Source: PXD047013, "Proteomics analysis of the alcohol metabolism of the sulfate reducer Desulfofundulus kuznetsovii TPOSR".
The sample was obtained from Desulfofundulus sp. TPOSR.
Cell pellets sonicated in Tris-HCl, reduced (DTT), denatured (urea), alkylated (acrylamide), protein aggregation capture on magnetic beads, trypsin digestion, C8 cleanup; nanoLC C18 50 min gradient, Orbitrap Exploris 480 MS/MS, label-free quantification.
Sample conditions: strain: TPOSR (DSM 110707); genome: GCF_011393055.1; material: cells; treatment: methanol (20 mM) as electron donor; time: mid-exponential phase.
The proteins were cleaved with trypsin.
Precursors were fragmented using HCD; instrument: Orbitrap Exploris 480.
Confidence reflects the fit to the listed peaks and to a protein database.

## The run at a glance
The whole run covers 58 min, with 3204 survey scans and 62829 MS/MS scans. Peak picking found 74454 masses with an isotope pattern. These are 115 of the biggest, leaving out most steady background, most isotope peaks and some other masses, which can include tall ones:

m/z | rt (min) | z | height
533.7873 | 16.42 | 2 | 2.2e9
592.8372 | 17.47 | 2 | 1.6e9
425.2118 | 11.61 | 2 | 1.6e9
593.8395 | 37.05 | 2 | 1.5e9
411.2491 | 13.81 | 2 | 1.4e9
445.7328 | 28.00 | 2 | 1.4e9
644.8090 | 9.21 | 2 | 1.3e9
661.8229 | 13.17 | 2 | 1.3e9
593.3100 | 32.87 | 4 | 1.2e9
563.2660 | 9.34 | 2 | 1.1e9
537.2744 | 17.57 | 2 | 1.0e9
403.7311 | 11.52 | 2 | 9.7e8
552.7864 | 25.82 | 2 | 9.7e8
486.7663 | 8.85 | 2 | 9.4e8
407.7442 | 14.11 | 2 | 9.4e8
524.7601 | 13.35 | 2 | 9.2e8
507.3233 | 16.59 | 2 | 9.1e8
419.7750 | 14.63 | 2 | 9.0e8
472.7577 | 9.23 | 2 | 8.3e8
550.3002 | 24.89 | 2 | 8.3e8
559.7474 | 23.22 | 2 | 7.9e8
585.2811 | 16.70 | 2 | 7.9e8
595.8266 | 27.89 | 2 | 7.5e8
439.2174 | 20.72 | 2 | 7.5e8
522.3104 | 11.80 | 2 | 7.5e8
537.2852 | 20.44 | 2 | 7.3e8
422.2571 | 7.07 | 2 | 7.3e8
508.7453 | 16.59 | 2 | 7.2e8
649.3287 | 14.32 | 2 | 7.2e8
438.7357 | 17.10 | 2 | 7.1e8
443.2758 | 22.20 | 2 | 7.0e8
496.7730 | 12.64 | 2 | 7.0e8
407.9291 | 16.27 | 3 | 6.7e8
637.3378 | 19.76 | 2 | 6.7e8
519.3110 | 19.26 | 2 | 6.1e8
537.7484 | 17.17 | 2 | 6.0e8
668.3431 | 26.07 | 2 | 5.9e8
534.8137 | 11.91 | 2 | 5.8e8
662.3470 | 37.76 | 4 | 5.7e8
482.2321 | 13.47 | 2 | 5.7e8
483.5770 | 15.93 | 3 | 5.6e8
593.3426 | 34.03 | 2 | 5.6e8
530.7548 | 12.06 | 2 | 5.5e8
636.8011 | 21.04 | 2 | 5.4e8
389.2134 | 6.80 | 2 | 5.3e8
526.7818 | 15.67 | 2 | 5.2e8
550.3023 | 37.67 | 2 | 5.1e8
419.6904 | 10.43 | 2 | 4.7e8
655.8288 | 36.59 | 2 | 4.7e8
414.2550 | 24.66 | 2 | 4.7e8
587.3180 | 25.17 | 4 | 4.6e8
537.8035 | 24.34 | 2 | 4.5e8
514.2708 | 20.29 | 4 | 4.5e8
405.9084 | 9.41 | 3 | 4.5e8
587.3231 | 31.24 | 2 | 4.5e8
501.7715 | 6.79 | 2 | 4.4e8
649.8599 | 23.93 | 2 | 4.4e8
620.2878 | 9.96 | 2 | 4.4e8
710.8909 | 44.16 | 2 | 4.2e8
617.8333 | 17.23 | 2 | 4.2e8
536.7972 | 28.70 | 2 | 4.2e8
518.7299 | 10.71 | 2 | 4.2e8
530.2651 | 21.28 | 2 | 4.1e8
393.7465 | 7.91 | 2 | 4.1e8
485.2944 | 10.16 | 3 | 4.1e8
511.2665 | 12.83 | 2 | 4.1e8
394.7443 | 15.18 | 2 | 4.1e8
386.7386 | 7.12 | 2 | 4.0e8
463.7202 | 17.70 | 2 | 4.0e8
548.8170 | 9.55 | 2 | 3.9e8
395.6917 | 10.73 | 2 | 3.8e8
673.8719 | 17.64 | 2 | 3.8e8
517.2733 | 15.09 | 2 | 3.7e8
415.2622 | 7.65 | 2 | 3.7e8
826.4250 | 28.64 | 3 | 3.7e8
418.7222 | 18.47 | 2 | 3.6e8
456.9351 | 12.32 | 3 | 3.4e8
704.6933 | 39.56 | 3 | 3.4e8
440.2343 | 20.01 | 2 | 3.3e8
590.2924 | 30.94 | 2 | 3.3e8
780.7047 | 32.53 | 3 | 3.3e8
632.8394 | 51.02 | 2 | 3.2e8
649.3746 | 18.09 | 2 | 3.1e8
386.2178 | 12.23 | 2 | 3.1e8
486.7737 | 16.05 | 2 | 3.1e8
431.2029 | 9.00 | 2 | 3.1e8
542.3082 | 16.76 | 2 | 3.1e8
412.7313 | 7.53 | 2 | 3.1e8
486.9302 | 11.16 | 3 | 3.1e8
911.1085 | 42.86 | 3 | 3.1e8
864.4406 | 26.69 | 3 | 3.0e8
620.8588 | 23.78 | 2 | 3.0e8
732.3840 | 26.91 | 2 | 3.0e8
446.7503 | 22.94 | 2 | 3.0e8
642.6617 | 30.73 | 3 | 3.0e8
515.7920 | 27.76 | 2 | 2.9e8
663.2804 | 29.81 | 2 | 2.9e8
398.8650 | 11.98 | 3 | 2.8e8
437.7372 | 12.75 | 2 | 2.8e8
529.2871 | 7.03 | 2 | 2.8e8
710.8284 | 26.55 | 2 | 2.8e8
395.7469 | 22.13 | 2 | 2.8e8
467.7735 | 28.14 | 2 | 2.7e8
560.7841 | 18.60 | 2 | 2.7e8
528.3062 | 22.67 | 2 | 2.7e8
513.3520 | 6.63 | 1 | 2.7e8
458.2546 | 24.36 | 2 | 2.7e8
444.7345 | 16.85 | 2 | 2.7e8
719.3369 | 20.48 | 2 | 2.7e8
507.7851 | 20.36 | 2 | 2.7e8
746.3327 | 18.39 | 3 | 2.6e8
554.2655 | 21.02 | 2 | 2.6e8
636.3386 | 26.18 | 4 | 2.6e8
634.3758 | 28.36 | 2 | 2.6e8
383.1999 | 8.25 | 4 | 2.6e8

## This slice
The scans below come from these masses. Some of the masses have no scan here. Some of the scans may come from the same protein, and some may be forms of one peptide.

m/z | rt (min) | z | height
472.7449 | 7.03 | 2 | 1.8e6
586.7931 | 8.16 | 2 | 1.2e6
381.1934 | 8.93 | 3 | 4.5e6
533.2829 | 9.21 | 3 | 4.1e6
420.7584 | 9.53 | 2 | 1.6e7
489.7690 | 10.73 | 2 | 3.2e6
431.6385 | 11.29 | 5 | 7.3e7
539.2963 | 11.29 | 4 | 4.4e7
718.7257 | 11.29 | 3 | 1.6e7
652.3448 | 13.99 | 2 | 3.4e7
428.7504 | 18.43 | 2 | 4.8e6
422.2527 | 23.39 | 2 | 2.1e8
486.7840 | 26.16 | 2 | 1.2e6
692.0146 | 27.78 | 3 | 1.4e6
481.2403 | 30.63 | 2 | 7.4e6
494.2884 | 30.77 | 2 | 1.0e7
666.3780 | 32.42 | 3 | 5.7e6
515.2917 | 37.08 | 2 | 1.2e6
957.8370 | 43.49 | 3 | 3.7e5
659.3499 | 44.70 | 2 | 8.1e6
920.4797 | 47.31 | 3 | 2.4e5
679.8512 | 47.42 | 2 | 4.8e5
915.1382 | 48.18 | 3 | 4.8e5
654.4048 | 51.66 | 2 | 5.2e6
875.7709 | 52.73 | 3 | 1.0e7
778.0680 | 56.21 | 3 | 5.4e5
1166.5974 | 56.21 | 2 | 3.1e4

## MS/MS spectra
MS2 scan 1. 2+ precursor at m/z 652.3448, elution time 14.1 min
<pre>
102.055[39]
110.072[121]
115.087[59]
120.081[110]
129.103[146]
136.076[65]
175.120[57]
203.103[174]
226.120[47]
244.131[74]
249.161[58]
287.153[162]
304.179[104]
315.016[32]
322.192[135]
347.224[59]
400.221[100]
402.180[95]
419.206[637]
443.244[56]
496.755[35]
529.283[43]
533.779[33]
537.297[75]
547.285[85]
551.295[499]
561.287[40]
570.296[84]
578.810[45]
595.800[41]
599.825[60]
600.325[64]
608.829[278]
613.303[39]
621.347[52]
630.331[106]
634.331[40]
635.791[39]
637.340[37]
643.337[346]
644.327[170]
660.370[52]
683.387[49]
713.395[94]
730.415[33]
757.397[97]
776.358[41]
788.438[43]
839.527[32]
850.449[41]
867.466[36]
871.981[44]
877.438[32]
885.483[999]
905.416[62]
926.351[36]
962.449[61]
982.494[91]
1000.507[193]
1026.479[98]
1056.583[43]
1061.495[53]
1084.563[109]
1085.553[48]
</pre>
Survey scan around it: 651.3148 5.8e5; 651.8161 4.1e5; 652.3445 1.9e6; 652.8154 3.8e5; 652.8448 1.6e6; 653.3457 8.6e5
First choice: FRDPQLTSRPS [very strong]
Source protein: Carbon monoxide dehydrogenase (SAMN02745219_00981, A0A1M6DNC7, Desulfofundulus thermosubterraneus)
Explained peaks:
y(8): 885.483
b(3): 419.206
b(9) 2+: 551.295
prec-H2O 2+: 643.337
y(9): 1000.507
y(2): 203.103
b(5): 644.327
b(2)-NH3: 287.153
F immonium: 120.081
b(9)-NH3: 1084.563
b(2): 304.179
b(6): 757.397
b(3)-NH3: 402.180
y(9)-H2O: 982.494
y(5): 547.285
y(10)-NH3 2+: 570.296
b(10) 2+ iso1: 600.325
b(10) 2+: 599.825
y(8) 2+: 443.244
y(6): 660.370
int PQLTSR: 683.387
int PQ: 226.120
y(10) 2+: 578.810
y(5)-H2O: 529.283
y(7): 788.438
y(8)-H2O: 867.466

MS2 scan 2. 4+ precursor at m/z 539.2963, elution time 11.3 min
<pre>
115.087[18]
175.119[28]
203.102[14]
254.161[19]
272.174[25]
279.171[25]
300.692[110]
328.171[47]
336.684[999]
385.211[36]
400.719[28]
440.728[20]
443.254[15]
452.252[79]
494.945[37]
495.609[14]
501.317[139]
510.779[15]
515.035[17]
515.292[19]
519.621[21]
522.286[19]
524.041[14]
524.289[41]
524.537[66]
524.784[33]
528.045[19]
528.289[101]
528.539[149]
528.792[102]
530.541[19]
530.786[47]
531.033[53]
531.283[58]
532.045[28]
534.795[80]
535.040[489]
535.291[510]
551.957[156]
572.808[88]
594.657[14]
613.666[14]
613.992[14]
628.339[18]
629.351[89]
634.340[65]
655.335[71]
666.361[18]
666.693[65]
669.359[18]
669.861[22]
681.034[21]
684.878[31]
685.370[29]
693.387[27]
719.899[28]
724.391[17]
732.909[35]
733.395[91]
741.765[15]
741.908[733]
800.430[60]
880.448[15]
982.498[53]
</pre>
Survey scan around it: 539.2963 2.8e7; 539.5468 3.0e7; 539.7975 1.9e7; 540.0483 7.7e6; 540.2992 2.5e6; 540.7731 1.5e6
First choice: PRFRDPQLTSRPSDKTPR [very strong]
Source protein: Carbon monoxide dehydrogenase (SAMN02745219_00981, A0A1M6DNC7, Desulfofundulus thermosubterraneus)
Explained peaks:
b(5) 2+: 336.684
y(13) 2+: 741.908
prec-NH3 4+ iso1: 535.291
prec-NH3 4+: 535.040
b(14) 3+: 551.957
y(4): 501.317
y(13)-NH3 2+: 733.395
y(11) 2+: 629.351
y(10) 2+: 572.808
prec-H2O 4+: 534.795
b(11) 3+: 452.252
b(5)-NH3: 655.335
y(16) 3+: 634.340
y(7): 800.430
b(5)-NH3 2+: 328.171
y(13) 3+: 494.945
b(6) 2+: 385.211
y(13)-H2O 2+: 732.909
y(6)-H2O: 685.370
y(1): 175.119
y(7) 2+: 400.719
y(12) 2+: 693.387
b(4) 2+: 279.171
y(2): 272.174
b(11)-NH3 2+ iso1: 669.861
b(7)-NH3 2+: 440.728
b(2): 254.161
y(9) 2+: 522.286
b(16) 3+: 628.339
b(11)-NH3 2+: 669.359
y(17) 4+: 515.035
b(7)-NH3: 880.448
b(15) 3+: 594.657

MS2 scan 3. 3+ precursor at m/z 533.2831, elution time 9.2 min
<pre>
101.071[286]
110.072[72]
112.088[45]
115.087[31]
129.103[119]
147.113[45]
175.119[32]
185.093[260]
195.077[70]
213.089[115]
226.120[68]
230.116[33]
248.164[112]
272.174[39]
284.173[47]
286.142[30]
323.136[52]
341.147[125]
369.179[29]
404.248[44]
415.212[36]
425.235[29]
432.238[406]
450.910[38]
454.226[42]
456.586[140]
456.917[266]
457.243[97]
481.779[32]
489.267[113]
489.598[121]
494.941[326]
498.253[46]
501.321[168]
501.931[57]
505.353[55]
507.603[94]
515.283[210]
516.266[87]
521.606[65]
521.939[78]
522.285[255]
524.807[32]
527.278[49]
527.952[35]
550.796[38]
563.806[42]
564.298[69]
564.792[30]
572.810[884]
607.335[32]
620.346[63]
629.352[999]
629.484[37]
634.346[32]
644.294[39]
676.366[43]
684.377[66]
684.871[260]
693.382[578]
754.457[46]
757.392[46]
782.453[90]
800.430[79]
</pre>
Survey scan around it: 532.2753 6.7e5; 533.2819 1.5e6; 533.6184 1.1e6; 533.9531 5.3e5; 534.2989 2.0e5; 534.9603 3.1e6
Compared with scan 2, this peptide measures about 556.33 Da lighter. Shared peaks include scan 2's y(2), y(4), y(7), y(9) 2+, y(10) 2+, y(11) 2+, y(12) 2+ and y(13) 3+.
First choice: DPQLTSRPSDKTPR [very strong]
Source protein: Carbon monoxide dehydrogenase (SAMN02745219_00981, A0A1M6DNC7, Desulfofundulus thermosubterraneus)
Explained peaks:
y(11) 2+: 629.352
y(10) 2+: 572.810
y(12) 2+: 693.382
y(13) 3+: 494.941
Q immonium: 101.071
a(2): 185.093
y(12)-NH3 2+: 684.871
y(9) 2+: 522.285
y(4): 501.321
b(3): 341.147
b(2): 213.089
y(7): 800.430
b(2)-H2O: 195.077
y(10)-NH3 2+: 564.298
int PQ: 226.120
y(12)-H2O 2+: 684.377
y(11)-H2O 2+: 620.346
b(3)-H2O: 323.136
prec-H2O 3+: 527.278
R-NH3 immonium: 112.088
b(4): 454.226
y(10)-H2O 2+: 563.806
y(2): 272.174
y(1): 175.119

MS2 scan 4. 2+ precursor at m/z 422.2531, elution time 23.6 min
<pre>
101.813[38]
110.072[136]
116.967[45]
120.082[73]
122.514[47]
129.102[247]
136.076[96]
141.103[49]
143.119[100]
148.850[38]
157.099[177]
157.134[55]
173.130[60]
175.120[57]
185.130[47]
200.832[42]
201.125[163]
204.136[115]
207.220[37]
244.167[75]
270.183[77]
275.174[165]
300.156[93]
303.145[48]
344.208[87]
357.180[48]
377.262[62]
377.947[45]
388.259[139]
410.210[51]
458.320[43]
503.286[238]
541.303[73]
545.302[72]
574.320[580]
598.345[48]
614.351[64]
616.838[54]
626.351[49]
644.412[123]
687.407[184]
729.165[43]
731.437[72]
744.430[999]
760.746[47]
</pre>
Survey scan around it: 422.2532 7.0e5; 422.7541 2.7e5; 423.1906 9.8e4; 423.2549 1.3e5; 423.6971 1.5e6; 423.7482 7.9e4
First choice: VGLADLAGK [very strong]
Source protein: Carbon monoxide dehydrogenase (SAMN02745219_00981, A0A1M6DNC7, Desulfofundulus thermosubterraneus)
Explained peaks:
y(8): 744.430
y(6): 574.320
a(2): 129.102
y(5): 503.286
y(7): 687.407
b(2): 157.099
y(3): 275.174
y(4): 388.259
y(2): 204.136
int LAD: 300.156
y(7) 2+: 344.208
b(3): 270.183
int LA-CO: 157.134
int GLAD: 357.180
int LA: 185.130

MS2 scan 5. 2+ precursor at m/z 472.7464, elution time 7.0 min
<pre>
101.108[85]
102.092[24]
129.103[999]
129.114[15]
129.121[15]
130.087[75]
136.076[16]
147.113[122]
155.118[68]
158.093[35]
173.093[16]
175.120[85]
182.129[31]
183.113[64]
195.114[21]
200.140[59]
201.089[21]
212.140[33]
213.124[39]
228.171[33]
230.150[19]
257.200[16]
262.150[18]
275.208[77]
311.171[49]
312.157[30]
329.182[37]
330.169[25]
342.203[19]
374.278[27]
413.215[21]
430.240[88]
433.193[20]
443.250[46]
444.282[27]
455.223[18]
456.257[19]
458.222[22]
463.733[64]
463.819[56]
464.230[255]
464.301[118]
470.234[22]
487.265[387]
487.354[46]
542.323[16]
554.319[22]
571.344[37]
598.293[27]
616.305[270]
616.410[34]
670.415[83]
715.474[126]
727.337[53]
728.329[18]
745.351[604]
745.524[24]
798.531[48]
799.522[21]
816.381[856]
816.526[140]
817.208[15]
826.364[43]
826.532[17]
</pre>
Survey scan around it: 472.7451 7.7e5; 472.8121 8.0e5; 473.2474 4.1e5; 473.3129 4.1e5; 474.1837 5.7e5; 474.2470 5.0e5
First choice: KAEEGPASR [very strong]
Source protein: Carbon monoxide dehydrogenase (SAMN02745219_00981, A0A1M6DNC7, Desulfofundulus thermosubterraneus)
Explained peaks:
y(8): 816.381
y(7): 745.351
y(5): 487.265
y(6): 616.305
prec-NH3 2+: 464.230
y(4): 430.240
y(1): 175.120
a(1): 101.108
prec-H2O 2+: 463.733
b(2)-NH3: 183.113
b(2): 200.140
y(7)-H2O: 727.337
b(3)-H2O: 311.171
b(3): 329.182
y(1)-NH3: 158.093
b(2)-H2O: 182.129
b(3)-NH3: 312.157
y(6)-H2O: 598.293
b(4): 458.222
y(5)-NH3: 470.234
int AE: 201.089
y(4)-NH3: 413.215
y(2): 262.150
y(7)-NH3: 728.329
int AE-CO: 173.093
R immonium: 129.114

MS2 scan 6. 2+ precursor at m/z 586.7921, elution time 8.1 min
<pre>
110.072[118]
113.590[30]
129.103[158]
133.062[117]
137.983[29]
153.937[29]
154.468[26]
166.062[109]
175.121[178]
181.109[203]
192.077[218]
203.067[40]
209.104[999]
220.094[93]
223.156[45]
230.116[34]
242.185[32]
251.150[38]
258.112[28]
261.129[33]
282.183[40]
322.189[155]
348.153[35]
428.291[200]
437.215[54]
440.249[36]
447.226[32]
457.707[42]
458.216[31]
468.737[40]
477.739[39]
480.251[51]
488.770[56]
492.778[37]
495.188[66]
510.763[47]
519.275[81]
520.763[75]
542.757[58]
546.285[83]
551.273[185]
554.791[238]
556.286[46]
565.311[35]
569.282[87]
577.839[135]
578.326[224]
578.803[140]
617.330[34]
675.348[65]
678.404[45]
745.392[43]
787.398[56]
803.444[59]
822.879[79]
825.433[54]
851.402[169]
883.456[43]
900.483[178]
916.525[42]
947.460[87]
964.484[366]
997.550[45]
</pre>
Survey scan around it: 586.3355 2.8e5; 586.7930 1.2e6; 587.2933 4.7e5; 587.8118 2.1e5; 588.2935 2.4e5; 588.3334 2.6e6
First choice: AHIDKLM(+15.99)QSN [very strong]
Source protein: CO-methylating acetyl-CoA synthase corrinoid iron-sulfur protein small subunit /acetyl-CoA decarbonylase/synthase delta subunit (SAMN02745219_00977, A0A1M6DMW6, Desulfofundulus thermosubterraneus)
Explained peaks:
b(2): 209.104
y(8): 964.484
prec-CH4SO 2+: 554.791
a(2): 181.109
y(9) 2+: 551.273
y(8)-CH4SO: 900.483
y(7): 851.402
b(3): 322.189
H immonium: 110.072
y(1): 133.062
y(2): 220.094
y(8)-NH3: 947.460
y(9)-CH4SO 2+: 519.275
b(9) 2+: 520.763
y(4): 495.188
y(9)-NH3 2+: 542.757
y(7)-CH4SO: 787.398
b(4): 437.215
b(7): 825.433
int HI-CO: 223.156
b(6): 678.404
b(8)-NH3 2+: 468.737
y(2)-NH3: 203.067
int HI: 251.150
y(3): 348.153
b(5): 565.311
int LM(+15.99): 261.129
int KL: 242.185

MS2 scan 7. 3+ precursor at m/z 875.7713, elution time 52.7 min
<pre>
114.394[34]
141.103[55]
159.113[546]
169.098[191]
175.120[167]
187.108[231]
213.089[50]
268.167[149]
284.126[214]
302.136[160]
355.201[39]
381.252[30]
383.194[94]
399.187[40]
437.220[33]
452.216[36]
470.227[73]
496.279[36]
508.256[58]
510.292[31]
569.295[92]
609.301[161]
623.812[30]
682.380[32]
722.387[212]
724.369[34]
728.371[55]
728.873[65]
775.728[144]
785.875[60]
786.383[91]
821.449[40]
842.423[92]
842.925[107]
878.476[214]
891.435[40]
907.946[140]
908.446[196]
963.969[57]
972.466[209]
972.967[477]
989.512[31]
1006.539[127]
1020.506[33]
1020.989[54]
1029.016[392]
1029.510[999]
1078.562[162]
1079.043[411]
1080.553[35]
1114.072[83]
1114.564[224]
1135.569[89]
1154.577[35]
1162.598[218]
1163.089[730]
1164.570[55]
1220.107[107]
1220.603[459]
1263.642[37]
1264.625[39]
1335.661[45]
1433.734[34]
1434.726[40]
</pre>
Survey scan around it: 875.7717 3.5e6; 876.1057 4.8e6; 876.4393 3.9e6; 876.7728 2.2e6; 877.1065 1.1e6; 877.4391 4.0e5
First choice: SVDPAVLEMIDVAQEQGVITAFDR plus a sodium ion in place of a proton (+21.982 Da), site not determined [strong]
Source protein: Carbon monoxide dehydrogenase (SAMN02745219_00981, A0A1M6DNC7, Desulfofundulus thermosubterraneus)
Explained peaks:
a(2): 159.113
y(17) 2+ iso1: 972.967
y(18) 2+: 1029.016
b(2): 187.108
y(21) 2+: 1162.598
b(3)-H2O: 284.126
y(8): 878.476
y(6): 722.387
y(17) 2+: 972.466
y(16) 2+ iso1: 908.446
b(2)-H2O: 169.098
y(1): 175.120
y(5): 609.301
b(3): 302.136
int PAV: 268.167
y(16) 2+: 907.946
y(9): 1006.539
y(15) 2+ iso1: 842.925
y(22) 2+: 1220.107
int VDPA: 383.194
b(6): 569.295
y(15) 2+: 842.423
y(14) 2+ iso1: 786.383
y(10): 1135.569
y(20) 2+: 1114.072
b(5): 470.227
y(14) 2+: 785.875
y(4): 508.256
int DP: 213.089
y(7): 821.449
b(4): 399.187
y(13) iso1: 1434.726
y(11): 1263.642
b(5)-H2O: 452.216
y(13): 1433.734
y(18)-NH3 2+: 1020.506
y(3): 437.220
b(7): 682.380
y(9)-NH3: 989.512
int PAVLE: 510.292
y(11)-NH3 2+: 623.812
int PAVL: 381.252

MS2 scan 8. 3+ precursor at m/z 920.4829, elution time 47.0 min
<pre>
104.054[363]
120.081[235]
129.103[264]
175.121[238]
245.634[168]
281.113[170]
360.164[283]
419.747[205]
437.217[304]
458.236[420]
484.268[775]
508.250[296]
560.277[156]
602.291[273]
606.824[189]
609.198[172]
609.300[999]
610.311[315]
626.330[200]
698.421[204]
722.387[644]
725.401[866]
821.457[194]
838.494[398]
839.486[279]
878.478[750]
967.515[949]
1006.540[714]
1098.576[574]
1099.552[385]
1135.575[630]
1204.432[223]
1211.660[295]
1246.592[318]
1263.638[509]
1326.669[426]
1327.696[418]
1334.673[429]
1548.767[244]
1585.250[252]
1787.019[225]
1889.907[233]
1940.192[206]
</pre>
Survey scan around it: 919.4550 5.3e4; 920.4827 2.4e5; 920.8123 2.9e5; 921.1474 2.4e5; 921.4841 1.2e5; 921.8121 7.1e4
Against scan 7, this peptide measures about 134.13 Da heavier. Recurring here: that scan's y(4), y(5), y(6), y(7), y(8), y(9), y(10) and y(11).
First choice: RSVDPAVLEMIDVAQEQGVITAFDR [strong]
Source protein: Carbon monoxide dehydrogenase (SAMN02745219_00981, A0A1M6DNC7, Desulfofundulus thermosubterraneus)
Explained peaks:
y(5): 609.300
b(9): 967.515
b(7): 725.401
b(9) 2+: 484.268
y(8): 878.478
y(9): 1006.540
y(6): 722.387
y(10): 1135.575
b(10): 1098.576
y(11): 1263.638
y(12): 1334.673
b(12): 1326.669
b(4): 458.236
b(8): 838.494
M immonium: 104.054
y(11)-NH3: 1246.592
y(3): 437.217
y(4): 508.250
b(11): 1211.660
y(14): 1548.767
y(1): 175.121
F immonium: 120.081
b(8) 2+: 419.747
b(6): 626.330
y(7): 821.457

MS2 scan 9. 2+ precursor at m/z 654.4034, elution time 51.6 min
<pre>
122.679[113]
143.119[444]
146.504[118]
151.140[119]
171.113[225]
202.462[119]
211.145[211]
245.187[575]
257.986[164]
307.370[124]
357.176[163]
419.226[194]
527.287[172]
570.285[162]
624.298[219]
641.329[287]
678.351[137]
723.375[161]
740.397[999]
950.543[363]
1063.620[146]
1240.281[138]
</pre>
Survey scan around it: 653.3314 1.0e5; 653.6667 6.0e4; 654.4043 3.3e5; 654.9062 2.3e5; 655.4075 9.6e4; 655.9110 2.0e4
First choice: AVADAVNVPLIIL [very strong]
Source protein: CO-methylating acetyl-CoA synthase corrinoid iron-sulfur protein small subunit /acetyl-CoA decarbonylase/synthase delta subunit (SAMN02745219_00977, A0A1M6DMW6, Desulfofundulus thermosubterraneus)
Explained peaks:
b(8): 740.397
y(2): 245.187
a(2): 143.119
b(10): 950.543
b(7): 641.329
b(2): 171.113
b(7)-NH3: 624.298
int PL: 211.145
b(6): 527.287
b(4): 357.176
b(8)-NH3: 723.375
b(11): 1063.620

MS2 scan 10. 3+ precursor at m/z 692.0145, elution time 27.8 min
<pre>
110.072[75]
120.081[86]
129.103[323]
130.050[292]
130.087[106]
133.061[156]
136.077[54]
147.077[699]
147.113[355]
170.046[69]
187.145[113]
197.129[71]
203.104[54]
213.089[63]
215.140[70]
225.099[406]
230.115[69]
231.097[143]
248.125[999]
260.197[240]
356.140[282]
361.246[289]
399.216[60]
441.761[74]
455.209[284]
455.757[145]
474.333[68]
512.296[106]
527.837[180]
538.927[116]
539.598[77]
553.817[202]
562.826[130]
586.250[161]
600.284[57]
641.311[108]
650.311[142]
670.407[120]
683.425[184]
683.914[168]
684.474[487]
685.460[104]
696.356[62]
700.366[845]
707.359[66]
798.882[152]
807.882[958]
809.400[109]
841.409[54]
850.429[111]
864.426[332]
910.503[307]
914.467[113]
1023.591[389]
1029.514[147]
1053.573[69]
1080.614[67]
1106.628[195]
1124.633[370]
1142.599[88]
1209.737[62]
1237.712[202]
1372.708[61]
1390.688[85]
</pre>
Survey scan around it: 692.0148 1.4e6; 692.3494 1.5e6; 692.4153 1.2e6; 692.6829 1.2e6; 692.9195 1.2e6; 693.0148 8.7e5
First choice: SHMVMPHGIHATISDLVTQ [very strong]
Source protein: Carbon monoxide dehydrogenase (SAMN02745219_00981, A0A1M6DNC7, Desulfofundulus thermosubterraneus)
Explained peaks:
y(2): 248.125
b(15) 2+: 807.882
y(1): 147.077
b(2): 225.099
b(16) 2+: 864.426
y(1)-NH3: 130.050
b(4): 455.209
b(3): 356.140
b(5): 586.250
b(15)-H2O 2+: 798.882
y(2)-NH3: 231.097
b(12) 2+: 650.311
int TI-CO: 187.145
b(12)-H2O 2+: 641.311
H immonium: 110.072
int TI-H2O: 197.129
int TI: 215.140
y(2)-H2O: 230.115

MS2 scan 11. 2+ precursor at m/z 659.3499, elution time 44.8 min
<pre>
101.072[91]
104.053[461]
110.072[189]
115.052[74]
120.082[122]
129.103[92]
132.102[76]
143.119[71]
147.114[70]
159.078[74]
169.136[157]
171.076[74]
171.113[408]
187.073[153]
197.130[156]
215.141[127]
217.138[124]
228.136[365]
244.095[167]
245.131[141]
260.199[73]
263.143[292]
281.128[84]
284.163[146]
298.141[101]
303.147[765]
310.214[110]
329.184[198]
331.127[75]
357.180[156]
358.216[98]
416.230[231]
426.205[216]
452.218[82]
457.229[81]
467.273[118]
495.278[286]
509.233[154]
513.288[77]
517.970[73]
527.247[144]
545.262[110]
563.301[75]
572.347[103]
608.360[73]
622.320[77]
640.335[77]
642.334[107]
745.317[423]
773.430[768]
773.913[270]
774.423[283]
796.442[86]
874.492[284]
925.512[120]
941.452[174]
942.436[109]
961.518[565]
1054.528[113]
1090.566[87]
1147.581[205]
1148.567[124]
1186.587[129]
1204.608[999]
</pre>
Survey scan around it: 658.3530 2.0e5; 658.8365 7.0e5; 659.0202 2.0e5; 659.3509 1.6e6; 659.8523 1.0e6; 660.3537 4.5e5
First choice: IGGESTLPFLHF [very strong]
Source protein: CO-methylating acetyl-CoA synthase corrinoid iron-sulfur protein small subunit /acetyl-CoA decarbonylase/synthase delta subunit (SAMN02745219_00977, A0A1M6DMW6, Desulfofundulus thermosubterraneus)
Explained peaks:
y(11): 1204.608
y(6): 773.430
y(2): 303.147
y(8): 961.518
b(2): 171.113
b(3): 228.136
y(7): 874.492
y(3): 416.230
b(5)-H2O: 426.205
y(10): 1147.581
a(4): 329.184
H immonium: 110.072
int GGE: 244.095
int TL-H2O: 197.130
b(4): 357.180
int GE: 187.073
b(6)-H2O: 527.247
int PF: 245.131
y(11)-H2O: 1186.587
int TL: 215.141
F immonium: 120.082
b(6): 545.262
int LPF: 358.216
y(9): 1090.566
b(7)-H2O: 640.335
y(4): 563.301
int GGES: 331.127
int GE-CO: 159.078
int GG: 115.052
a(2): 143.119

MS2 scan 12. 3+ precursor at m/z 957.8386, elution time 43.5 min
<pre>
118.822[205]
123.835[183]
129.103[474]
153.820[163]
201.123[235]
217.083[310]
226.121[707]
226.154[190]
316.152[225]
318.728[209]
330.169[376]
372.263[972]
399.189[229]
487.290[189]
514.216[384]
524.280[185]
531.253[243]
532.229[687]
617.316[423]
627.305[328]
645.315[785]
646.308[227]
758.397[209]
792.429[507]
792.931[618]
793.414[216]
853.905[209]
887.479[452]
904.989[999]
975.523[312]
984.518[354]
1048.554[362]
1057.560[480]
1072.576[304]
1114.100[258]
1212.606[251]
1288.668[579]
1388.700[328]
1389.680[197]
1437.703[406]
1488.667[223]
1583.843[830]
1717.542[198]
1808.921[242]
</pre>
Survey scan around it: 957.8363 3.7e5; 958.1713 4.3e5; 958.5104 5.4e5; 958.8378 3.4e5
First choice: TDLSDIIFGTPQPVVSEANMGVLDPKK [strong]
Source protein: Carbon monoxide dehydrogenase (SAMN02745219_00981, A0A1M6DNC7, Desulfofundulus thermosubterraneus)
Explained peaks:
y(17) 2+: 904.989
y(3): 372.263
b(15): 1583.843
b(6): 645.315
int PQ: 226.121
b(5): 532.229
y(15) 2+ iso1: 792.931
y(12): 1288.668
y(15) 2+: 792.429
y(20) 2+: 1057.560
y(1)-H2O: 129.103
a(6): 617.316
b(5)-H2O: 514.216
b(3): 330.169
y(20)-H2O 2+: 1048.554
y(9)-NH3: 984.518
b(6)-H2O: 627.305
b(2): 217.083
y(10): 1072.576
y(21) 2+: 1114.100
int LS: 201.123
b(4)-H2O: 399.189
int DLS: 316.152
b(7): 758.397
int PK: 226.154
y(4): 487.290

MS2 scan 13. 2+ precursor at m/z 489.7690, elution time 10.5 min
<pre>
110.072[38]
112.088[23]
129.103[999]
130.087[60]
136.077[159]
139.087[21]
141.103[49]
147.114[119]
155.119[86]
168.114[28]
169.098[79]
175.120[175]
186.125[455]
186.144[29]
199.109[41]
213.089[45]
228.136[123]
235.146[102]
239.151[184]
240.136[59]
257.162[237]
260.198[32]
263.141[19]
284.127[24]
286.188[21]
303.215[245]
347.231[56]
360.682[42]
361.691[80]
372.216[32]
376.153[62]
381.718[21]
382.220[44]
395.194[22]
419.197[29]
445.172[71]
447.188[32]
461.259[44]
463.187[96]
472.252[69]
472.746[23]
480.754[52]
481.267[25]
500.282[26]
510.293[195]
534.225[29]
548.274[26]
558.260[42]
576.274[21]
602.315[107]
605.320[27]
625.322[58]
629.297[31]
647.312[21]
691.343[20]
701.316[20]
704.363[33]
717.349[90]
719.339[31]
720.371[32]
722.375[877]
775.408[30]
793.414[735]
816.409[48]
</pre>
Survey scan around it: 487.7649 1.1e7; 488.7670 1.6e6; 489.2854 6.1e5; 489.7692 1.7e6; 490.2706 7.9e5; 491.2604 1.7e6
First choice: GKAPDYSIK [very strong]
Source protein: Carbon monoxide dehydrogenase (SAMN02745219_00981, A0A1M6DNC7, Desulfofundulus thermosubterraneus)
Explained peaks:
y(1)-H2O: 129.103
y(6): 722.375
y(7): 793.414
b(2): 186.125
b(3): 257.162
y(4): 510.293
b(3)-H2O: 239.151
Y immonium: 136.077
y(1): 147.114
int PDYS: 463.187
y(6) 2+: 361.691
b(2)-NH3: 169.098
int PDY: 376.153
y(1)-NH3: 130.087
b(3)-NH3: 240.136
y(5): 625.322
y(3): 347.231
int PD: 213.089
y(8) 2+: 461.259
y(6)-H2O: 704.363
int APDY: 447.188
y(2): 260.198
b(7): 719.339
y(7)-H2O: 775.408
b(2)-H2O: 168.114
int APD: 284.127
a(7): 691.343

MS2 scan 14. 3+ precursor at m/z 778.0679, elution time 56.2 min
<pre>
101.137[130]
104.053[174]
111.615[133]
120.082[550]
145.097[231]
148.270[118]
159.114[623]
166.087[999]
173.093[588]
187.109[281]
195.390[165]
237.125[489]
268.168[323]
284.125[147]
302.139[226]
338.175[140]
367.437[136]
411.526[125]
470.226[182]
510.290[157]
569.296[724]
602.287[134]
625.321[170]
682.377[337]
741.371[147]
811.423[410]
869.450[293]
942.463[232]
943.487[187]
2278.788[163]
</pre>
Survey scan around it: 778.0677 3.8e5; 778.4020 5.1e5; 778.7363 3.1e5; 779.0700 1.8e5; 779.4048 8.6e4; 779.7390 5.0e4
Compared with scan 7, the neutral mass is about 293.11 Da lighter. Recurring here: scan 7's b(2), b(3), b(5), b(6) and b(7).
First choice: SVDPAVLEMIDVAQEQGVITAF [strong]
Source protein: Carbon monoxide dehydrogenase (SAMN02745219_00981, A0A1M6DNC7, Desulfofundulus thermosubterraneus)
Explained peaks:
y(1): 166.087
b(6): 569.296
a(2): 159.114
int TA: 173.093
F immonium: 120.082
y(2): 237.125
b(8): 811.423
b(7): 682.377
int PAV: 268.168
b(2): 187.109
b(9): 942.463
int TA-CO: 145.097
b(3): 302.139
b(5): 470.226
M immonium: 104.053
b(3)-H2O: 284.125
y(3): 338.175

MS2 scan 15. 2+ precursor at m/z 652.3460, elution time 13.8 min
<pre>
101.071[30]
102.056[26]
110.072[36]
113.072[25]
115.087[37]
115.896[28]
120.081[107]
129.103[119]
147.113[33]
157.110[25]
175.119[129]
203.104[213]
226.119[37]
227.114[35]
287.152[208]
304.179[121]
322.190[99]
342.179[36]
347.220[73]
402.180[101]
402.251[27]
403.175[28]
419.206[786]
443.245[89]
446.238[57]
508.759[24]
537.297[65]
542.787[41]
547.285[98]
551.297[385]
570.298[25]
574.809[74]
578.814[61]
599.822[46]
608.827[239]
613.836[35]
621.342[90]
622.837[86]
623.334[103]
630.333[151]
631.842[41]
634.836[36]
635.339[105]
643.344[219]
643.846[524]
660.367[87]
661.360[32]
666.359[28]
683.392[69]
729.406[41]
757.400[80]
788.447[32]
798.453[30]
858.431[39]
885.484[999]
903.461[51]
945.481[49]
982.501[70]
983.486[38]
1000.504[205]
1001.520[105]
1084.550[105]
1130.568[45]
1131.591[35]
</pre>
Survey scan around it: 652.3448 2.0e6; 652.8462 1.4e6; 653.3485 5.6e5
The same precursor as scan 1 and at about the same time. The peaks in common include that scan's b(10) 2+, y(2), y(5), y(6), y(8), y(8) 2+, y(9) and y(10) 2+.
First choice: FRDPQLTSRPS [very strong]
Source protein: Carbon monoxide dehydrogenase (SAMN02745219_00981, A0A1M6DNC7, Desulfofundulus thermosubterraneus)
Explained peaks:
y(8): 885.484
b(3): 419.206
b(9) 2+: 551.297
prec-H2O 2+: 643.344
y(2): 203.104
b(2)-NH3: 287.152
y(9): 1000.504
b(2): 304.179
F immonium: 120.081
b(9)-NH3: 1084.550
b(3)-NH3: 402.180
y(5): 547.285
y(8) 2+: 443.245
y(6): 660.367
b(6): 757.400
y(9)-H2O: 982.501
y(10) 2+: 578.814
y(4): 446.238
b(8): 945.481
b(10) 2+: 599.822
a(6): 729.406
b(9)-NH3 2+: 542.787
y(9)-NH3: 983.486
int PQ: 226.119
y(3)-NH3: 342.179
Q immonium: 101.071
y(10)-NH3 2+: 570.298

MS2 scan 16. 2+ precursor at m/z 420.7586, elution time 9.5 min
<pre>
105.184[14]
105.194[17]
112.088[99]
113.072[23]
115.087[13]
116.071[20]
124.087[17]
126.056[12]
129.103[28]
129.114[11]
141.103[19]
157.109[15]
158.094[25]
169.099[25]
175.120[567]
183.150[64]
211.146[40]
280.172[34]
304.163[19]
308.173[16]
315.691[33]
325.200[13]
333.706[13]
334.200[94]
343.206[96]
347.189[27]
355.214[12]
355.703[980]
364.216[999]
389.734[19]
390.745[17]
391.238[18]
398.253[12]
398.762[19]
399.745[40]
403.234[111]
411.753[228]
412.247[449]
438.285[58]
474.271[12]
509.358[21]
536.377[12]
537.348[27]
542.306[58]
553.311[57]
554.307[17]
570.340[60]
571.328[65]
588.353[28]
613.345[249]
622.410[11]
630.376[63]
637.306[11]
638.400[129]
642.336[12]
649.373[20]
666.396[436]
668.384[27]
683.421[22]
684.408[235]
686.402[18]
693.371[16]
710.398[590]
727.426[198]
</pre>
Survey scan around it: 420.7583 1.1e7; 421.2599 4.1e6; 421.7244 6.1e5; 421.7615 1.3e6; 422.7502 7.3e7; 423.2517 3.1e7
First choice: IPARVER [very strong]
Source protein: Carbon monoxide dehydrogenase (SAMN02745219_00981, A0A1M6DNC7, Desulfofundulus thermosubterraneus)
Explained peaks:
y(6) 2+: 364.216
y(6)-NH3 2+: 355.703
y(6)-NH3: 710.398
y(1): 175.120
prec-NH3 2+: 412.247
b(6): 666.396
y(5)-NH3: 613.345
prec-H2O 2+: 411.753
y(6): 727.426
a(6): 638.400
y(3): 403.234
R-NH3 immonium: 112.088
a(2): 183.150
y(5): 630.376
y(4)-NH3: 542.306
b(4): 438.285
int PARVE: 553.311
b(2): 211.146
y(4) 2+: 280.172
y(5) 2+: 315.691
b(5): 537.348
int PA: 169.099
y(1)-NH3: 158.094
a(5): 509.358
b(6)-NH3: 649.373
int PA-CO: 141.103
y(2): 304.163
y(1)-H2O: 157.109
int PAR: 325.200
b(6) 2+: 333.706
y(6)-H2O 2+: 355.214
R immonium: 129.114

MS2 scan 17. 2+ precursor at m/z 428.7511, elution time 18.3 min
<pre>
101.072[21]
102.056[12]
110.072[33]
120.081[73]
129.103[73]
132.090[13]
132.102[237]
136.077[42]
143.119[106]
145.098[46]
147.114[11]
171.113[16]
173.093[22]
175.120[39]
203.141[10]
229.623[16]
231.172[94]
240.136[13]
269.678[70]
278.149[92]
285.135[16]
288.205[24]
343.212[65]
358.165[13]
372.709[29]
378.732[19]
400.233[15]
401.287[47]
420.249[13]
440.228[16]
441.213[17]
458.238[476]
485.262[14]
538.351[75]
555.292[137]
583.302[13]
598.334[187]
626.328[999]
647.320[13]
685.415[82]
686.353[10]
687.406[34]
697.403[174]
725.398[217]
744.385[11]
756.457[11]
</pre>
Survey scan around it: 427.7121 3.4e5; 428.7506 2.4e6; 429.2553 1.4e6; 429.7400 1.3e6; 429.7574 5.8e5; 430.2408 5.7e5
Relative to scan 8, the neutral mass is about 1902.94 Da lighter. Recurring here: scan 8's b(4), b(6) and b(7).
First choice: RSVDPAVL [very strong]
Source protein: Carbon monoxide dehydrogenase (SAMN02745219_00981, A0A1M6DNC7, Desulfofundulus thermosubterraneus)
Explained peaks:
b(6): 626.328
b(4): 458.238
y(1): 132.102
b(7): 725.398
a(6): 598.334
a(7): 697.403
b(5): 555.292
int AV-CO: 143.119
y(2): 231.172
b(5) 2+: 278.149
b(3): 343.212
b(4)-NH3: 441.213
b(4) 2+: 229.623
b(4)-H2O: 440.228
int AV: 171.113

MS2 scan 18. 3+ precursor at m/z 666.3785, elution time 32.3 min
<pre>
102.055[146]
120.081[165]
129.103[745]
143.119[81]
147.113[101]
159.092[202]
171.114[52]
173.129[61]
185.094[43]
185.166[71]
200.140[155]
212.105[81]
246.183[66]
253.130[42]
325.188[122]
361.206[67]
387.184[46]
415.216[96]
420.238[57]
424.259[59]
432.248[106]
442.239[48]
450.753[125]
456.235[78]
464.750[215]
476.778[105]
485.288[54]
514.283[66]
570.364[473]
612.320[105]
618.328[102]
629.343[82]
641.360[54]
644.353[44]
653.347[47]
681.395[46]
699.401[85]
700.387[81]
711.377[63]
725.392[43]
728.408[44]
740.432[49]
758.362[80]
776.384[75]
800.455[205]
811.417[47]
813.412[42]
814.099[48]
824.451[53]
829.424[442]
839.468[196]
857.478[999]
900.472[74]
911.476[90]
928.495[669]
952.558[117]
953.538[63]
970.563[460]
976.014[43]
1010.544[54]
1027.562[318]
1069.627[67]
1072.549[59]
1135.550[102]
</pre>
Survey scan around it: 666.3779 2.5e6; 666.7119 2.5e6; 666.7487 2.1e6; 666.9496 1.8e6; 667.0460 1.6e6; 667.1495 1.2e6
First choice: WTNKVAEVVLGTEPNIVK [very strong]
Source protein: CO-methylating acetyl-CoA synthase corrinoid iron-sulfur protein small subunit /acetyl-CoA decarbonylase/synthase delta subunit (SAMN02745219_00977, A0A1M6DMW6, Desulfofundulus thermosubterraneus)
Explained peaks:
y(8): 857.478
y(1)-H2O: 129.103
b(8): 928.495
y(5): 570.364
y(9): 970.563
b(7): 829.424
b(9): 1027.562
b(8) 2+: 464.750
y(7): 800.455
W immonium: 159.092
y(8)-H2O: 839.468
E immonium: 102.055
int PNI: 325.188
y(9)-H2O: 952.558
y(9)-H2O 2+: 476.778
b(5)-NH3: 612.320
y(1): 147.113
b(7) 2+: 415.216
y(6): 699.401
b(5): 629.343
b(6): 700.387
int VA-CO: 143.119
int PN: 212.105
b(8)-NH3 2+: 456.235
y(10): 1069.627
b(9) 2+: 514.283
y(2): 246.183
y(9)-NH3: 953.538
int PNIV: 424.259
y(8)-H2O 2+: 420.238
b(9)-NH3: 1010.544
int VA: 171.114
b(7)-H2O: 811.417
y(6)-H2O: 681.395

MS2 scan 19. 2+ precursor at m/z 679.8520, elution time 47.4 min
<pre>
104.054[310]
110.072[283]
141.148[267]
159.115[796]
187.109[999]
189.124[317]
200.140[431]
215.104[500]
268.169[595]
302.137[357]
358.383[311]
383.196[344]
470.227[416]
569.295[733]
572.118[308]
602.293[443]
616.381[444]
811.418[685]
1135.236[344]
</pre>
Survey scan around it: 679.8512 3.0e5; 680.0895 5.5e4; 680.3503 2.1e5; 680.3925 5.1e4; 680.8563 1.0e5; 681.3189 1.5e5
Compared with scan 14, this peptide measures about 973.49 Da lighter. Recurring here: scan 14's b(2), b(3), b(5), b(6) and b(8).
First choice: SVDPAVLEMIDVA [strong] or SVDPAVLEMLDVA [very weak]
Source protein: Carbon monoxide dehydrogenase (SAMN02745219_00981, A0A1M6DNC7, Desulfofundulus thermosubterraneus)
Explained peaks (first sequence):
b(2): 187.109
a(2): 159.115
b(6): 569.295
b(8): 811.418
int PAV: 268.169
int VD: 215.104
b(5): 470.227
b(3): 302.137
int VDPA: 383.196
y(2): 189.124
M immonium: 104.054

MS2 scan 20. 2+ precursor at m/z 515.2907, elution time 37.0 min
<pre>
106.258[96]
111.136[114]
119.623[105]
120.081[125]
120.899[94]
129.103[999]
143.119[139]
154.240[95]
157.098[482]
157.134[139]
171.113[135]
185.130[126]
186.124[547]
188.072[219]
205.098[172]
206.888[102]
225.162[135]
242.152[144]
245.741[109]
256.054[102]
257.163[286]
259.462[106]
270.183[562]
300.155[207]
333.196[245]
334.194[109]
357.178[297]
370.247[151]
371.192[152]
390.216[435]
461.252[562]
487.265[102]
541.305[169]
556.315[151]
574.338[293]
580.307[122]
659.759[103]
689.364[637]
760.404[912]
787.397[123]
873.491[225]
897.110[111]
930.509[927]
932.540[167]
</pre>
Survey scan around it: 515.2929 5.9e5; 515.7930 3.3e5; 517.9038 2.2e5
Against scan 4, the neutral mass is about 186.08 Da heavier. Recurring here: that scan's b(2) and b(3). Moved by the same mass: that scan's y(2) to 390.216 (y(3) here), y(3) to 461.252 (y(4) here), y(4) to 574.338 (y(5) here), y(5) to 689.364 (y(6) here), y(6) to 760.404 (y(7) here).
First choice: VGLADLAGKW [very strong]
Source protein: Carbon monoxide dehydrogenase (SAMN02745219_00981, A0A1M6DNC7, Desulfofundulus thermosubterraneus)
Explained peaks:
a(2): 129.103
y(9): 930.509
y(7): 760.404
y(6): 689.364
b(3): 270.183
y(4): 461.252
int GK: 186.124
b(2): 157.098
y(3): 390.216
int GLAD: 357.178
y(5): 574.338
int AGK: 257.163
y(2): 333.196
y(8): 873.491
int LAD: 300.155
y(1): 205.098
int ADLA: 371.192
int LAGK: 370.247
int GLA: 242.152
int LA-CO: 157.134
int GL-CO: 143.119
int GL: 171.113
int LA: 185.130

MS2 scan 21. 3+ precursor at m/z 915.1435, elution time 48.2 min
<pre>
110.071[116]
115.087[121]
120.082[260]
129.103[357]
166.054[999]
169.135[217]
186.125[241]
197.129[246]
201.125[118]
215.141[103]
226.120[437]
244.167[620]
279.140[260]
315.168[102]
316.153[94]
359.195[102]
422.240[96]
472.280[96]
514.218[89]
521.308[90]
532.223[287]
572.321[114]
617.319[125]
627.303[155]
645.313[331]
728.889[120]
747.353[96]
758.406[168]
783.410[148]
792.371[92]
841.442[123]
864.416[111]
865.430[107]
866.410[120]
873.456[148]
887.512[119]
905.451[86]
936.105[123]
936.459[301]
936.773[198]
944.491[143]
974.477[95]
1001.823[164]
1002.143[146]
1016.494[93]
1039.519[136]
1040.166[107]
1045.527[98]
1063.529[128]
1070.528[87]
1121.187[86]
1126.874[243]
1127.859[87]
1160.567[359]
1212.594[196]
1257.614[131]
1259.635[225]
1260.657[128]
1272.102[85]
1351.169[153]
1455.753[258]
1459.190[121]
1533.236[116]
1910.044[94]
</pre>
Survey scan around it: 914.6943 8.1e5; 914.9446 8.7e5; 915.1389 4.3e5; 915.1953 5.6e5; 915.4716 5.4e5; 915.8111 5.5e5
Against scan 12, this peptide measures about 128.09 Da lighter. Recurring here: scan 12's b(5), b(6) and b(7). Moved by the same mass: scan 12's y(10) to 944.491 (y(9) here).
First choice: TDLSDIIFGTPQPVVSEANMGVLDPK [very strong]
Source protein: Carbon monoxide dehydrogenase (SAMN02745219_00981, A0A1M6DNC7, Desulfofundulus thermosubterraneus)
Explained peaks:
y(2): 244.167
b(11): 1160.567
y(1)-H2O: 129.103
b(6): 645.313
b(5): 532.223
F immonium: 120.082
y(14): 1455.753
y(12): 1259.635
b(7): 758.406
b(6)-H2O: 627.303
y(8): 873.456
y(15)-H2O 2+: 783.410
y(9): 944.491
b(10): 1063.529
a(6): 617.319
y(3): 359.195
b(10)-H2O: 1045.527
y(4): 472.280
int PQPV: 422.240
int DLS: 316.153
int PQPVV: 521.308
b(5)-H2O: 514.218
b(8): 905.451

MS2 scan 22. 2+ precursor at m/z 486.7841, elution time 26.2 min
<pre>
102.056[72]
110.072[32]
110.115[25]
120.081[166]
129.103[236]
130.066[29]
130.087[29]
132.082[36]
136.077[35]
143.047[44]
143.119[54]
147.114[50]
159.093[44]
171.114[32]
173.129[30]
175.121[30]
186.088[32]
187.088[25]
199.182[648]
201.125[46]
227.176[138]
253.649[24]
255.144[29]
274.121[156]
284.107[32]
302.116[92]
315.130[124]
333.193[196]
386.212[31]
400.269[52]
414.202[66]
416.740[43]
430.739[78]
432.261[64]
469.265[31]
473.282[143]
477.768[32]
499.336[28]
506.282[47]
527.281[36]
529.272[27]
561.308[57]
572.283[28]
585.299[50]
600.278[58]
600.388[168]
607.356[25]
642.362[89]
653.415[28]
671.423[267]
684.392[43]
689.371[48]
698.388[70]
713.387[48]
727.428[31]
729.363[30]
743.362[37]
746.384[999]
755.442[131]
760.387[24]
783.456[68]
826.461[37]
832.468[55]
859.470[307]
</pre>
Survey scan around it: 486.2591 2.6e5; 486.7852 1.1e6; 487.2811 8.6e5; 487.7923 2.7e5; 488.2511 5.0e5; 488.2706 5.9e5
First choice: ILGQEVWK [weak] or LLGQEVWK [weak]
Source protein: CO-methylating acetyl-CoA synthase corrinoid iron-sulfur protein small subunit /acetyl-CoA decarbonylase/synthase delta subunit (SAMN02745219_00977, A0A1M6DMW6, Desulfofundulus thermosubterraneus)
Explained peaks (first sequence):
y(6): 746.384
a(2): 199.182
y(7): 859.470
y(1)-H2O: 129.103
y(2): 333.193
b(2): 227.176
int GQE: 315.130
E immonium: 102.056
int GQEV: 414.202
y(3): 432.261
y(4): 561.308
int LG-CO: 143.119
y(1): 147.114
y(5): 689.371
W immonium: 159.093
b(7): 826.461
int LG: 171.114
int GQ: 186.088
prec-H2O 2+: 477.768
y(6)-NH3: 729.363
y(1)-NH3: 130.087

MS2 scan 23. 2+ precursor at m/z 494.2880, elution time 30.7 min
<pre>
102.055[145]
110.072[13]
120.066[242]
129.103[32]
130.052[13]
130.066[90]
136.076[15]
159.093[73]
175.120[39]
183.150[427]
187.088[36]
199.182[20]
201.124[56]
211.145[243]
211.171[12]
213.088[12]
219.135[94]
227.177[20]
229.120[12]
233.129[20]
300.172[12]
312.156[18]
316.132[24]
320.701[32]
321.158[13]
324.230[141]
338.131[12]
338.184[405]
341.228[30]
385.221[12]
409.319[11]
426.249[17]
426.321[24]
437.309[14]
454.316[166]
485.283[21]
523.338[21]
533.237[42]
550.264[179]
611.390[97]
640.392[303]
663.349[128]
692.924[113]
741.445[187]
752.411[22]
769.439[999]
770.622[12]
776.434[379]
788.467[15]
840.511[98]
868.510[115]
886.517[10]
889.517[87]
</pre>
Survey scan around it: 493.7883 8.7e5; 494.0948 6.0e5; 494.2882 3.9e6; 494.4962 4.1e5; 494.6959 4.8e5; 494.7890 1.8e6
First choice: RAILWEVT [very strong]
Source protein: CO-methylating acetyl-CoA synthase corrinoid iron-sulfur protein small subunit /acetyl-CoA decarbonylase/synthase delta subunit (SAMN02745219_00977, A0A1M6DMW6, Desulfofundulus thermosubterraneus)
Explained peaks:
b(6): 769.439
b(5): 640.392
y(1): 120.066
a(6): 741.445
b(4): 454.316
y(1)-H2O: 102.055
b(7): 868.510
a(7): 840.511
y(2): 219.135
W immonium: 159.093
y(2)-H2O: 201.124
b(5) 2+: 320.701
b(3): 341.228
a(4): 426.321
int WE: 316.132
b(6)-NH3: 752.411
prec-H2O 2+: 485.283
int IL: 227.177
int IL-CO: 199.182
b(7)-NH3 2+: 426.249
int LW: 300.172
int EV: 229.120
b(6) 2+: 385.221

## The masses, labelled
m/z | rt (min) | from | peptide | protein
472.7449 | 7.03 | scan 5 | KAEEGPASR | Carbon monoxide dehydrogenase (A0A1M6DNC7)
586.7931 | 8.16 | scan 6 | AHIDKLM(+15.99)QSN | CO-methylating acetyl-CoA synthase corrinoid iron-sulfur protein small subunit /acetyl-CoA decarbonylase/synthase delta subunit (A0A1M6DMW6)
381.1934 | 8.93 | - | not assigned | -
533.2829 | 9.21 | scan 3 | DPQLTSRPSDKTPR | Carbon monoxide dehydrogenase (A0A1M6DNC7)
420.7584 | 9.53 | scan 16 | IPARVER | Carbon monoxide dehydrogenase (A0A1M6DNC7)
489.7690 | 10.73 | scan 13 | GKAPDYSIK | Carbon monoxide dehydrogenase (A0A1M6DNC7)
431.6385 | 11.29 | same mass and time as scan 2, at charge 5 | PRFRDPQLTSRPSDKTPR | Carbon monoxide dehydrogenase (A0A1M6DNC7)
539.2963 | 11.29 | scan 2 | PRFRDPQLTSRPSDKTPR | Carbon monoxide dehydrogenase (A0A1M6DNC7)
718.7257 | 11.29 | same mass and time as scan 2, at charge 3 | PRFRDPQLTSRPSDKTPR | Carbon monoxide dehydrogenase (A0A1M6DNC7)
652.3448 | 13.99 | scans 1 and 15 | FRDPQLTSRPS | Carbon monoxide dehydrogenase (A0A1M6DNC7)
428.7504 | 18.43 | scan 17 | RSVDPAVL | Carbon monoxide dehydrogenase (A0A1M6DNC7)
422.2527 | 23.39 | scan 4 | VGLADLAGK | Carbon monoxide dehydrogenase (A0A1M6DNC7)
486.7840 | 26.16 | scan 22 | ILGQEVWK (I or L uncertain) | CO-methylating acetyl-CoA synthase corrinoid iron-sulfur protein small subunit /acetyl-CoA decarbonylase/synthase delta subunit (A0A1M6DMW6)
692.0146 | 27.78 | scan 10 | SHMVMPHGIHATISDLVTQ | Carbon monoxide dehydrogenase (A0A1M6DNC7)
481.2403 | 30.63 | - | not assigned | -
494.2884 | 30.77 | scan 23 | RAILWEVT | CO-methylating acetyl-CoA synthase corrinoid iron-sulfur protein small subunit /acetyl-CoA decarbonylase/synthase delta subunit (A0A1M6DMW6)
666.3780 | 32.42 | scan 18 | WTNKVAEVVLGTEPNIVK | CO-methylating acetyl-CoA synthase corrinoid iron-sulfur protein small subunit /acetyl-CoA decarbonylase/synthase delta subunit (A0A1M6DMW6)
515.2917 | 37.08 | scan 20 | VGLADLAGKW | Carbon monoxide dehydrogenase (A0A1M6DNC7)
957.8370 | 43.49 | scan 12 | TDLSDIIFGTPQPVVSEANMGVLDPKK | Carbon monoxide dehydrogenase (A0A1M6DNC7)
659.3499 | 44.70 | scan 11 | IGGESTLPFLHF | CO-methylating acetyl-CoA synthase corrinoid iron-sulfur protein small subunit /acetyl-CoA decarbonylase/synthase delta subunit (A0A1M6DMW6)
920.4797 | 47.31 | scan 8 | RSVDPAVLEMIDVAQEQGVITAFDR | Carbon monoxide dehydrogenase (A0A1M6DNC7)
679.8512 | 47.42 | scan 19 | SVDPAVLEMIDVA | Carbon monoxide dehydrogenase (A0A1M6DNC7)
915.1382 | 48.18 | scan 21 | TDLSDIIFGTPQPVVSEANMGVLDPK | Carbon monoxide dehydrogenase (A0A1M6DNC7)
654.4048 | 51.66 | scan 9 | AVADAVNVPLIIL | CO-methylating acetyl-CoA synthase corrinoid iron-sulfur protein small subunit /acetyl-CoA decarbonylase/synthase delta subunit (A0A1M6DMW6)
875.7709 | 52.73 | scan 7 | SVDPAVLEMIDVAQEQGVITAFDR with a sodium ion in place of a proton (+21.982 Da); the site is not settled | Carbon monoxide dehydrogenase (A0A1M6DNC7)
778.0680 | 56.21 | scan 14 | SVDPAVLEMIDVAQEQGVITAF | Carbon monoxide dehydrogenase (A0A1M6DNC7)
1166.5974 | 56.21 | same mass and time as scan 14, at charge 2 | SVDPAVLEMIDVAQEQGVITAF | Carbon monoxide dehydrogenase (A0A1M6DNC7)

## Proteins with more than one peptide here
- Scans 1, 2, 3, 4, 5, 7, 8, 10, 12, 13, 14, 15, 16, 17, 19, 20 and 21: 16 peptides of Carbon monoxide dehydrogenase (SAMN02745219_00981, A0A1M6DNC7, Desulfofundulus thermosubterraneus). These scans cover residues 2-19, 28-52, 80-88, 131-139, 192-198, 201-219, 238-247 and 250-276 of its 673 residues.
- Scans 6, 9, 11, 18, 22 and 23: 6 peptides of CO-methylating acetyl-CoA synthase corrinoid iron-sulfur protein small subunit /acetyl-CoA decarbonylase/synthase delta subunit (SAMN02745219_00977, A0A1M6DMW6, Desulfofundulus thermosubterraneus). These scans cover residues 10-39, 116-128, 245-252, 272-279 and 305-314 of its 316 residues.